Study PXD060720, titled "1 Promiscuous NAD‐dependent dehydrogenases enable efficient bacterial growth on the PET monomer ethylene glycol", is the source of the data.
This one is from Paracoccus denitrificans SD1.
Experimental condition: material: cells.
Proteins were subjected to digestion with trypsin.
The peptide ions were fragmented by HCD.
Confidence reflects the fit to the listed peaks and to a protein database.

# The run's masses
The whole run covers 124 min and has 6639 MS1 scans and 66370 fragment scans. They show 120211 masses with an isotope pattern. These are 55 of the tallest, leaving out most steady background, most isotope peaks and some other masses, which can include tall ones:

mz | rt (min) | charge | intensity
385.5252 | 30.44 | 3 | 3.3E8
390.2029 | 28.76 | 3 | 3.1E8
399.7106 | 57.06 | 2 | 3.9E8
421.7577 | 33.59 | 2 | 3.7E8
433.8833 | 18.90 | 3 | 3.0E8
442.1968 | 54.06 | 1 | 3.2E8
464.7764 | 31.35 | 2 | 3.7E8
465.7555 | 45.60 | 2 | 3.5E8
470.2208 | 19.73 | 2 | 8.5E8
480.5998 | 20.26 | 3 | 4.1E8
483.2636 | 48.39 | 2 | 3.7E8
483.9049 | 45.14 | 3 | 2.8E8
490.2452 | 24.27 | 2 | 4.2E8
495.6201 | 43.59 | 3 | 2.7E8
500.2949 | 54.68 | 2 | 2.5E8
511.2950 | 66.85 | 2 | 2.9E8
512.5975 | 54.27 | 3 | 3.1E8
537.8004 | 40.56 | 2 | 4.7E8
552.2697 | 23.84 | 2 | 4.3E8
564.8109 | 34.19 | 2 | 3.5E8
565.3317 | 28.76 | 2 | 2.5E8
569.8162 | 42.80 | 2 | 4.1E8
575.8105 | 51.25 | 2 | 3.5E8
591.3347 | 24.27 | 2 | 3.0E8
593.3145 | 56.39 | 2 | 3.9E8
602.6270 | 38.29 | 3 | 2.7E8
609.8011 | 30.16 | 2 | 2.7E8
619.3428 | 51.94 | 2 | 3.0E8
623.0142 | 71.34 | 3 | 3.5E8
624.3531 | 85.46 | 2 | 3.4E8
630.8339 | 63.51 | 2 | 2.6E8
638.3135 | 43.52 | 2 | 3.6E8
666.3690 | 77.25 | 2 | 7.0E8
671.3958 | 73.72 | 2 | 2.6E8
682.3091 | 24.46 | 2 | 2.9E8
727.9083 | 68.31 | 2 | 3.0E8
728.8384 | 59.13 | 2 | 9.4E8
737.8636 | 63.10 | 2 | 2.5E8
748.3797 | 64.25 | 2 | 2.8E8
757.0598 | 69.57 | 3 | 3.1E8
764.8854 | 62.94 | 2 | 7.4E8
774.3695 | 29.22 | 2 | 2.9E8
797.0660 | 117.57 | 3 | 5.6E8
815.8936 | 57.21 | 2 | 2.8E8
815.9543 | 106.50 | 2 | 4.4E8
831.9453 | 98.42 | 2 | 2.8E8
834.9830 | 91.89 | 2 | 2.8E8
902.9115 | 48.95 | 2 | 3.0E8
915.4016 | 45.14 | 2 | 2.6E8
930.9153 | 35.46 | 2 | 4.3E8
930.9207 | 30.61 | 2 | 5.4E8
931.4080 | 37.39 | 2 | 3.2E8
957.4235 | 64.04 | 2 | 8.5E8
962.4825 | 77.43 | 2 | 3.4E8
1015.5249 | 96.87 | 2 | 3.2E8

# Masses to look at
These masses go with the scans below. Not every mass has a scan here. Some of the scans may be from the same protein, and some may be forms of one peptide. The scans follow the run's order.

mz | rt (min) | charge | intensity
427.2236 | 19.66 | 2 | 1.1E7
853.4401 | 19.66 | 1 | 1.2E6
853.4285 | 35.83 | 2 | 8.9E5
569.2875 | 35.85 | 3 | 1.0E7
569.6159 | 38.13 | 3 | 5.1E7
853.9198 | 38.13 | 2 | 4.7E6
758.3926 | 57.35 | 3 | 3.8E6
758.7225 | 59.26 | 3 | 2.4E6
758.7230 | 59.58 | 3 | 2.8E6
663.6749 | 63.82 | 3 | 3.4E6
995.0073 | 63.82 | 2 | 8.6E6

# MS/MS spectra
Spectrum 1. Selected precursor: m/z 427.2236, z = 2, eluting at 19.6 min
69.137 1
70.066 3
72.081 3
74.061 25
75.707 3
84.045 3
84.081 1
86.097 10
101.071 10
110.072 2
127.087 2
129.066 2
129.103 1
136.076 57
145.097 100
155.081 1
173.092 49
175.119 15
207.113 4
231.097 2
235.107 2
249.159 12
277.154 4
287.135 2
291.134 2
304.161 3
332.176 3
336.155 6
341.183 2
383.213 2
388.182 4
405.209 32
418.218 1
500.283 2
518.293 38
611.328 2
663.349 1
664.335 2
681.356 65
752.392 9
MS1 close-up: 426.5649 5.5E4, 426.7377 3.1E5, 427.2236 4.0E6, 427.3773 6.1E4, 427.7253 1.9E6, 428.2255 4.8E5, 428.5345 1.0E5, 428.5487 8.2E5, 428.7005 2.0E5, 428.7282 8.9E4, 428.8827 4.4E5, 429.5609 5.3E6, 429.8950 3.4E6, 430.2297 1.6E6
Assignment: TAYLTER
Assignment confidence: 99%
Labelled peaks: a2 = 145.10; y5 = 681.36; imm(Y) = 136.08; b2 = 173.09; y4 = 518.29; y3 = 405.21; a1 = 74.06; y1 = 175.12; YL-CO internal = 249.16; imm(L/I) = 86.10; y6 = 752.39; b3 = 336.16; AY-CO internal = 207.11; y3-NH3 = 388.18; YL internal = 277.15; imm(E-H2O) = 84.05; y5-H2O²⁺ = 332.18; y2 = 304.16; AY internal = 235.11; y4-H2O = 500.28; y5²⁺ = 341.18; TE internal = 231.10; y5-NH3 = 664.34; y2-NH3 = 287.14; b2-H2O = 155.08; y5-H2O = 663.35; precursor-H2O²⁺ = 418.22

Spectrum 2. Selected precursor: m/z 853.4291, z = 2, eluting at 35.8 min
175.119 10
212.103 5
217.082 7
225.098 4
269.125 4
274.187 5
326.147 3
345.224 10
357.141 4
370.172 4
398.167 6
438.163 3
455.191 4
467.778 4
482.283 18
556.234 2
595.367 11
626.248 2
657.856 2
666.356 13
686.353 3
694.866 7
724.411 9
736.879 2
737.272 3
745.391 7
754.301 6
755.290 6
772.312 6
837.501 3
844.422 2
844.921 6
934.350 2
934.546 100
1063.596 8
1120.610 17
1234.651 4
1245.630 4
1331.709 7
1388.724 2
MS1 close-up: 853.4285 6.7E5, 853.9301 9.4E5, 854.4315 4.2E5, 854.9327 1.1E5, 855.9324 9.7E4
Assignment: TDTGPNGEPIEIHAVR
Assignment confidence: 99%
Labelled peaks: y8 = 934.55; y4 = 482.28; y10 = 1120.61; y12²⁺ = 666.36; y5 = 595.37; y3 = 345.22; y1 = 175.12; y6 = 724.41; y9 = 1063.60; y12 = 1331.71; y13²⁺ = 694.87; b2 = 217.08; y14²⁺ = 745.39; b8-H2O = 754.30; PNGE internal = 398.17; b8 = 772.31; precursor-NH3²⁺ = 844.92; b8-NH3 = 755.29; PN internal = 212.10; y2 = 274.19; TGPN internal = 370.17; y11 = 1234.65; GPN internal = 269.13; y8²⁺ = 467.78; b4-H2O = 357.14; y13-NH3²⁺ = 686.35; GPNG internal = 326.15; y7 = 837.50; precursor-H2O²⁺ = 844.42; y13 = 1388.72; y14-NH3²⁺ = 736.88

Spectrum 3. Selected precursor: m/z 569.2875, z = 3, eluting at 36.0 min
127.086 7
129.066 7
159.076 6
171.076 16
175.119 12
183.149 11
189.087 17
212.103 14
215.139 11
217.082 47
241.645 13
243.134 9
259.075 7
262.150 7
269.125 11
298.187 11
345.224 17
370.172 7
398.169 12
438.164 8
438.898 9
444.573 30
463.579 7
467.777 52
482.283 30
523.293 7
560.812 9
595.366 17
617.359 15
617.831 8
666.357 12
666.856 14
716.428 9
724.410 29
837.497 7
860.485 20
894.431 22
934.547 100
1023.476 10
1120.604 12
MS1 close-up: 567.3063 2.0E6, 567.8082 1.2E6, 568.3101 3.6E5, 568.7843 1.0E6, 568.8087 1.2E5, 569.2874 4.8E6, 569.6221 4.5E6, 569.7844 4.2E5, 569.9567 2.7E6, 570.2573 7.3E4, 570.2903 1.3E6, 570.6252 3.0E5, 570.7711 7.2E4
Same neutral mass as scan 2, at another charge and at about the same time. Shared peaks include scan 2's y4, y5, y6, y7, y8, y8²⁺, y10 and y12²⁺.
Assignment: TDTGPNGEPIEIHAVR
Assignment confidence: 99%
Labelled peaks: y8 = 934.55; y8²⁺ = 467.78; b2 = 217.08; y4 = 482.28; y6 = 724.41; y5 = 595.37; y3 = 345.22; a2 = 189.09; PN internal = 212.10; y12²⁺ M+1 = 666.86; y4²⁺ = 241.65; y1 = 175.12; PNGE internal = 398.17; y12²⁺ = 666.36; y10 = 1120.60; y5²⁺ = 298.19; IE-CO internal = 215.14; GPN internal = 269.13; IE internal = 243.13; y10²⁺ = 560.81; y11²⁺ = 617.83; y13³⁺ = 463.58; y7 = 837.50; TGPN internal = 370.17; y9-H2O²⁺ = 523.29; TG internal = 159.08

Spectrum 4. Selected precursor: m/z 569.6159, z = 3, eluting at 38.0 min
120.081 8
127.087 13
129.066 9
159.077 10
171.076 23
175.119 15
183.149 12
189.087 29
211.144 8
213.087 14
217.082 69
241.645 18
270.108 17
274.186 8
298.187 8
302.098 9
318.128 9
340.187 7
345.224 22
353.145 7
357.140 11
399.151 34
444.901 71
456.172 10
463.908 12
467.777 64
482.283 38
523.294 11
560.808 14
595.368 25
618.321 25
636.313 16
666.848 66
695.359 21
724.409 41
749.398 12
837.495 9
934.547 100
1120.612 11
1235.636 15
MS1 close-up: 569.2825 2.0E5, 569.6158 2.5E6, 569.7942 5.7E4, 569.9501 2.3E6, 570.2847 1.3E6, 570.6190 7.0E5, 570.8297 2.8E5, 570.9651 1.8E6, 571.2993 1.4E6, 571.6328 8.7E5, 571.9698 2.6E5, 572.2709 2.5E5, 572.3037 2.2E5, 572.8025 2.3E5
Against scan 2, the neutral mass is about 0.98 Da heavier. The peaks in common include that scan's y3, y4, y5, y6, y7, y8, y8²⁺ and y10. Moved by the same mass, divided by the ion's charge: scan 2's y11 to 1235.64, y12²⁺ to 666.85, y13²⁺ to 695.36.
Assignment: TDTGPN[Deamidated]GEPIEIHAVR
Assignment confidence: 99%
Labelled peaks: y8 = 934.55; b2 = 217.08; y12²⁺ = 666.85; y8²⁺ = 467.78; y6 = 724.41; y4 = 482.28; PN[Deamidated]GE internal = 399.15; a2 = 189.09; y11²⁺ = 618.32; y5 = 595.37; y3 = 345.22; y13²⁺ = 695.36; y4²⁺ = 241.65; GPN[Deamidated] internal = 270.11; y11 = 1235.64; y1 = 175.12; PN[Deamidated] internal = 213.09; y10²⁺ = 560.81; PI-CO internal = 183.15; y13³⁺ = 463.91; b4-H2O = 357.14; y9-H2O²⁺ = 523.29; y10 = 1120.61; TG internal = 159.08; y7 = 837.50; b3 = 318.13; N[Deamidated]GE internal = 302.10; PI internal = 211.14; y5²⁺ = 298.19; y2 = 274.19; EPI internal = 340.19

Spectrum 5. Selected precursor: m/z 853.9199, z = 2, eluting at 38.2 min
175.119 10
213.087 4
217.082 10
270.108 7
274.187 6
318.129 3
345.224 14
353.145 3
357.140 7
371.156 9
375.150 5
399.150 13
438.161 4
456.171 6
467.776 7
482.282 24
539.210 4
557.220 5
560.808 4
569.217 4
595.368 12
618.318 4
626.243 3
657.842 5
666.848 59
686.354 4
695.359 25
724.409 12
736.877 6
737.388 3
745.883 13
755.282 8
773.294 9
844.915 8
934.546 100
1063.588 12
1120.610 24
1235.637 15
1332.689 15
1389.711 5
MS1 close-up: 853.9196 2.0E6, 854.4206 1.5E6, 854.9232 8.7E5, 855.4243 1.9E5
Same neutral mass as scan 4, at another charge and at about the same time. Recurring here: scan 4's y8, y8²⁺, y10, y10²⁺, y11, y11²⁺, y12²⁺ and y13²⁺.
Assignment: TDTGPN[Deamidated]GEPIEIHAVR
Assignment confidence: 99%
Labelled peaks: y8 = 934.55; y12²⁺ = 666.85; y13²⁺ = 695.36; y10 = 1120.61; y4 = 482.28; y11 = 1235.64; y12 = 1332.69; y3 = 345.22; PN[Deamidated]GE internal = 399.15; y14²⁺ = 745.88; y9 = 1063.59; y5 = 595.37; y6 = 724.41; y1 = 175.12; b2 = 217.08; b8 = 773.29; DTGP internal = 371.16; precursor-H2O²⁺ = 844.92; b8-H2O = 755.28; y8²⁺ = 467.78; GPN[Deamidated] internal = 270.11; b4-H2O = 357.14; y14-H2O²⁺ = 736.88; y2 = 274.19; b4 = 375.15; y13 = 1389.71; y12-H2O²⁺ = 657.84; PN[Deamidated] internal = 213.09; y13-H2O²⁺ = 686.35; y10²⁺ = 560.81; b6-H2O = 569.22; y11²⁺ = 618.32; b7-H2O = 626.24; b3 = 318.13

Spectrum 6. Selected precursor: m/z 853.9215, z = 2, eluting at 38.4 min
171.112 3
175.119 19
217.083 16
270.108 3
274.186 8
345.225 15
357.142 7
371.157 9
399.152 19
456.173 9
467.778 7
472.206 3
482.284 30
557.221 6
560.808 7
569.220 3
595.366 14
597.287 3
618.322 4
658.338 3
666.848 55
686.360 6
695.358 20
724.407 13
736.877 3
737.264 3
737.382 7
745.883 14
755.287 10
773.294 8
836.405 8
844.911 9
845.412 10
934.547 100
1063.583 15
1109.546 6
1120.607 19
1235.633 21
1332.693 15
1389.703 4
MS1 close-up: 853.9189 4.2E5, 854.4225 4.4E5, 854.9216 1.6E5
The same neutral mass as scan 4, in a different charge state and at about the same time. Shared peaks include scan 4's y8, y8²⁺, y10, y10²⁺, y11, y11²⁺, y12²⁺ and y13²⁺.
Assignment: TDTGPN[Deamidated]GEPIEIHAVR
Assignment confidence: 99%
Labelled peaks: y8 = 934.55; y12²⁺ = 666.85; y4 = 482.28; y11 = 1235.63; y13²⁺ = 695.36; PN[Deamidated]GE internal = 399.15; y10 = 1120.61; y1 = 175.12; b2 = 217.08; y12 = 1332.69; y9 = 1063.58; y3 = 345.23; y5 = 595.37; y14²⁺ = 745.88; y6 = 724.41; b8-H2O = 755.29; precursor-NH3²⁺ = 845.41; DTGP internal = 371.16; precursor-H2O²⁺ = 844.91; y2 = 274.19; b8 = 773.29; b4-H2O = 357.14; y8²⁺ = 467.78; y10²⁺ = 560.81; y13-H2O²⁺ = 686.36; y13 = 1389.70; y11²⁺ = 618.32; GPN[Deamidated] internal = 270.11; y12-NH3²⁺ = 658.34; b6-H2O = 569.22; y14-H2O²⁺ = 736.88; AV internal = 171.11; b5 = 472.21

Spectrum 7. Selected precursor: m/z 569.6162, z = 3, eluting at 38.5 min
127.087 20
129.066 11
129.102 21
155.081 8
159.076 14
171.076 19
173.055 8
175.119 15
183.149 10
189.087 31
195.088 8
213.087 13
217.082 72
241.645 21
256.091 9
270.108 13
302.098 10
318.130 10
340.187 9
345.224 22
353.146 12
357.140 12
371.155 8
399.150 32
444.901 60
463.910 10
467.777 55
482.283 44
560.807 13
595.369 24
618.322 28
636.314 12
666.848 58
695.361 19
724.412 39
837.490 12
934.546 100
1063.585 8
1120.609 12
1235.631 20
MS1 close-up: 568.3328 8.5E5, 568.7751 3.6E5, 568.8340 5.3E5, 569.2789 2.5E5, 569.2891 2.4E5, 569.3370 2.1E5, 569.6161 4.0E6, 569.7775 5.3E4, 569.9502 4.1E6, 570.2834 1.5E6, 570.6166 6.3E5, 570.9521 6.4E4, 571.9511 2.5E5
Same precursor as scan 4. The peaks in common include scan 4's y8²⁺, y10, y10²⁺, y11, y11²⁺, y12²⁺, y13²⁺ and y13³⁺.
Assignment: TDTGPN[Deamidated]GEPIEIHAVR
Assignment confidence: 99%
Labelled peaks: y8 = 934.55; b2 = 217.08; y12²⁺ = 666.85; y8²⁺ = 467.78; y4 = 482.28; y6 = 724.41; PN[Deamidated]GE internal = 399.15; a2 = 189.09; y11²⁺ = 618.32; y5 = 595.37; y3 = 345.22; y4²⁺ = 241.65; y11 = 1235.63; GP-CO internal = 127.09; y13²⁺ = 695.36; y1 = 175.12; TG internal = 159.08; GPN[Deamidated] internal = 270.11; y10²⁺ = 560.81; PN[Deamidated] internal = 213.09; b4-H2O = 357.14; y10 = 1120.61; y7 = 837.49; y13³⁺ = 463.91; b3 = 318.13; N[Deamidated]GE internal = 302.10; EPI internal = 340.19; GP internal = 155.08; y9 = 1063.59; DTGP internal = 371.16; N[Deamidated]G internal = 173.06

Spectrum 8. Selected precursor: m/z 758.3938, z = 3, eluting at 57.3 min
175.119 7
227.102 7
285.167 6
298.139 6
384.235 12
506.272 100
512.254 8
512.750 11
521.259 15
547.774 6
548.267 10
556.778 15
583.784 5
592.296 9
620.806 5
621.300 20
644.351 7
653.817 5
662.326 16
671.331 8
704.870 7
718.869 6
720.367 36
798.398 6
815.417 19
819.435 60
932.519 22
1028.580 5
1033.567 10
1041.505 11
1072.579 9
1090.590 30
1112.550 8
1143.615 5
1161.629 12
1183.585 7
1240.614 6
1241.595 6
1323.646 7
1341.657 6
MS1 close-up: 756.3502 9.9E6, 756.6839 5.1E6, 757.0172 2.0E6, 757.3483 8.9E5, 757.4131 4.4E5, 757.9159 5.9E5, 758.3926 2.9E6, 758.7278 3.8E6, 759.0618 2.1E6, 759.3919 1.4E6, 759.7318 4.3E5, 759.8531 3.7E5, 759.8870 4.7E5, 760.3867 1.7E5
Assignment: QRVPYNGPEAAGTIVVDPYAR
Assignment confidence: 99%
Labelled peaks: y4 = 506.27; y7 = 819.44; y6 = 720.37; y10 = 1090.59; y8 = 932.52; y5 = 621.30; b7 = 815.42; b13-H2O²⁺ = 662.33; b9²⁺ = 521.26; b10²⁺ = 556.78; b3 = 384.24; y11 = 1161.63; b9-NH3²⁺ = 512.75; b9 = 1041.51; y9 = 1033.57; b10-NH3²⁺ = 548.27; y10-H2O = 1072.58; b11²⁺ = 592.30; b13²⁺ = 671.33; b9-H2O²⁺ = 512.25; b10 = 1112.55; y1 = 175.12; PE internal = 227.10; b5 = 644.35; b11 = 1183.59; b13-H2O = 1323.65; b12 = 1240.61; b10-H2O²⁺ = 547.77; PEA internal = 298.14; b2 = 285.17; b14-H2O²⁺ = 718.87; b13 = 1341.66; y11-H2O = 1143.62; b11-NH3²⁺ = 583.78; b12²⁺ = 620.81

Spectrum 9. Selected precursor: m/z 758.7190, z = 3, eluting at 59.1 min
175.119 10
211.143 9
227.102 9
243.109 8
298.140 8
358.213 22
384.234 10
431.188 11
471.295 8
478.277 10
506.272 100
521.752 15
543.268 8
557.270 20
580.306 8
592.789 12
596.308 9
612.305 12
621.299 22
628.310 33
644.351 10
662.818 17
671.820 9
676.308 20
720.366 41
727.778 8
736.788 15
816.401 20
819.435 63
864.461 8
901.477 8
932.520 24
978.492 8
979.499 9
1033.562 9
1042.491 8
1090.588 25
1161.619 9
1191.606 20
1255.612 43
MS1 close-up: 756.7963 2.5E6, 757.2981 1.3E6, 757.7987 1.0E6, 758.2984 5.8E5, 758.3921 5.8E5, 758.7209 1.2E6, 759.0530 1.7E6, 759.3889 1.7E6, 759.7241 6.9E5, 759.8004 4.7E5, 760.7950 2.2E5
Against scan 8, the neutral mass is about 0.98 Da heavier. Recurring here: that scan's y4, y5, y6, y7, y8, y9, y10 and y11. Shifted by that mass, divided by the ion's charge: scan 8's b7 to 816.40, b9 to 1042.49, b9²⁺ to 521.75, b10²⁺ to 557.27, b11²⁺ to 592.79.
Assignment: QRVPYN[Deamidated]GPEAAGTIVVDPYAR
Assignment confidence: 95%
Labelled peaks: y4 = 506.27; y7 = 819.44; y6 = 720.37; y10 = 1090.59; y8 = 932.52; y5 = 621.30; b10²⁺ = 557.27; b7 = 816.40; b13-H2O²⁺ = 662.82; b9²⁺ = 521.75; b11²⁺ = 592.79; b3 = 384.23; b5 = 644.35; y1 = 175.12; PE internal = 227.10; b13²⁺ = 671.82; y11 = 1161.62; y9 = 1033.56; b9 = 1042.49; PEA internal = 298.14

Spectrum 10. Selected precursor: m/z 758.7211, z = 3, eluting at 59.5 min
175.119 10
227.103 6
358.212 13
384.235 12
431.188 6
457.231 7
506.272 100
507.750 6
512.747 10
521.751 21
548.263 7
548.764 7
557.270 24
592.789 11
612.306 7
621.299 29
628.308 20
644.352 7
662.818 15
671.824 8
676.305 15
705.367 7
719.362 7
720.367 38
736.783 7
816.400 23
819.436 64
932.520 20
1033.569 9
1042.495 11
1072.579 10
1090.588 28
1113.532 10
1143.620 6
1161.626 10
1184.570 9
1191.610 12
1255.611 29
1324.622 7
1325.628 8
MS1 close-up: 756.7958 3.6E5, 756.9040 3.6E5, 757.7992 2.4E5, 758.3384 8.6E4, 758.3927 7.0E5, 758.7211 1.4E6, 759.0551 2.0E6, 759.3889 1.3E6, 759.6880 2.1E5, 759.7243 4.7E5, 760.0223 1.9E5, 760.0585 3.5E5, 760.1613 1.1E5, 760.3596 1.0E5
Same precursor as scan 9 and at about the same time. Recurring here: that scan's y4, y5, y6, y7, y8, y9, y10 and y11.
Assignment: QRVPYN[Deamidated]GPEAAGTIVVDPYAR
Assignment confidence: 95%
Labelled peaks: y4 = 506.27; y7 = 819.44; y6 = 720.37; y5 = 621.30; y10 = 1090.59; b10²⁺ = 557.27; b7 = 816.40; b9²⁺ = 521.75; y8 = 932.52; b13-H2O²⁺ = 662.82; b3 = 384.24; b9 = 1042.50; b11²⁺ = 592.79; y1 = 175.12; b10 = 1113.53; y10-H2O = 1072.58; y11 = 1161.63; b9-H2O²⁺ = 512.75; y9 = 1033.57; b11 = 1184.57; b13²⁺ = 671.82; b13-H2O M+1 = 1325.63; b10-H2O²⁺ M+1 = 548.76; b5 = 644.35; b10-H2O²⁺ = 548.26; b14-H2O²⁺ = 719.36; b13-H2O = 1324.62; b8²⁺ = 457.23; PE internal = 227.10; y11-H2O = 1143.62

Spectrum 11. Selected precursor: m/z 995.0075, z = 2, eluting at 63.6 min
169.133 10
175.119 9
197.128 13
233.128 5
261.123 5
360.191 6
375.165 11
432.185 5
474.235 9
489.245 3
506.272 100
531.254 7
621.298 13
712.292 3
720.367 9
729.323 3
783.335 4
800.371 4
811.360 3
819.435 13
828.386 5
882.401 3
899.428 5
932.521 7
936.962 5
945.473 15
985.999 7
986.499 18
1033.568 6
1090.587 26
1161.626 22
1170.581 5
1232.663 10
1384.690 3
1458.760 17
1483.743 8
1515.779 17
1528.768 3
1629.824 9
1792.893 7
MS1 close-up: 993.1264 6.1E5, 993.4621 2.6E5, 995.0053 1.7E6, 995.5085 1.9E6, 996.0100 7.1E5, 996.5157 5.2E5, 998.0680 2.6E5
Against scan 8, this peptide measures about 284.16 Da lighter. Recurring here: that scan's y4, y5, y6, y7, y8, y9, y10 and y11. Moved by the same mass: that scan's b5 to 360.19 (b3 here), b7 to 531.25 (b5 here), b10 to 828.39 (b8 here), b11 to 899.43 (b9 here).
Assignment: VPYNGPEAAGTIVVDPYAR
Assignment confidence: 99%
Labelled peaks: y4 = 506.27; y10 = 1090.59; y11 = 1161.63; precursor-NH3²⁺ = 986.50; y14 = 1458.76; y15 = 1515.78; y18²⁺ = 945.47; y7 = 819.44; y5 = 621.30; b2 = 197.13; PYN internal = 375.17; a2 = 169.13; y12 = 1232.66; y6 = 720.37; y16 = 1629.82; b4 = 474.24; y1 = 175.12; b15 = 1483.74; y17 = 1792.89; precursor-H2O²⁺ = 986.00; b5 = 531.25; y8 = 932.52; y9 = 1033.57; b3 = 360.19; y18-NH3²⁺ = 936.96; b12 = 1170.58; PY internal = 261.12; PY-CO internal = 233.13; PYNG internal = 432.19; b8 = 828.39; b9 = 899.43; b9-NH3 = 882.40; b8-NH3 = 811.36; y4-NH3 = 489.25

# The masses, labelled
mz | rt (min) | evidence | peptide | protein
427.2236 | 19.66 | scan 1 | TAYLTER | ErfK/YbiS/YcfS/YnhG family protein (A1B075)
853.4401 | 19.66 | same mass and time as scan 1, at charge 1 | TAYLTER | ErfK/YbiS/YcfS/YnhG family protein (A1B075)
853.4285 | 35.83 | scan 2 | TDTGPNGEPIEIHAVR | ErfK/YbiS/YcfS/YnhG family protein (A1B075)
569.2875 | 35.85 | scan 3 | TDTGPNGEPIEIHAVR | ErfK/YbiS/YcfS/YnhG family protein (A1B075)
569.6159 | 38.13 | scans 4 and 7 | TDTGPN[Deamidated]GEPIEIHAVR | ErfK/YbiS/YcfS/YnhG family protein (A1B075)
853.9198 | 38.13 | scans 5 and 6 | TDTGPN[Deamidated]GEPIEIHAVR | ErfK/YbiS/YcfS/YnhG family protein (A1B075)
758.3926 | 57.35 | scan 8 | QRVPYNGPEAAGTIVVDPYAR | ErfK/YbiS/YcfS/YnhG family protein (A1B075)
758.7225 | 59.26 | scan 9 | QRVPYN[Deamidated]GPEAAGTIVVDPYAR | ErfK/YbiS/YcfS/YnhG family protein (A1B075)
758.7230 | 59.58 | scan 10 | QRVPYN[Deamidated]GPEAAGTIVVDPYAR | ErfK/YbiS/YcfS/YnhG family protein (A1B075)
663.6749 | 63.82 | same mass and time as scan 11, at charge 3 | VPYNGPEAAGTIVVDPYAR | ErfK/YbiS/YcfS/YnhG family protein (A1B075)
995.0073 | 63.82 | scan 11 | VPYNGPEAAGTIVVDPYAR | ErfK/YbiS/YcfS/YnhG family protein (A1B075)

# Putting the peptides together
- Scans 1, 2, 3, 4, 5, 6, 7, 8, 9, 10 and 11: 4 peptides of ErfK/YbiS/YcfS/YnhG family protein (Pden_0807, A1B075). These scans cover residues 38-60 and 64-84 of its 248 residues.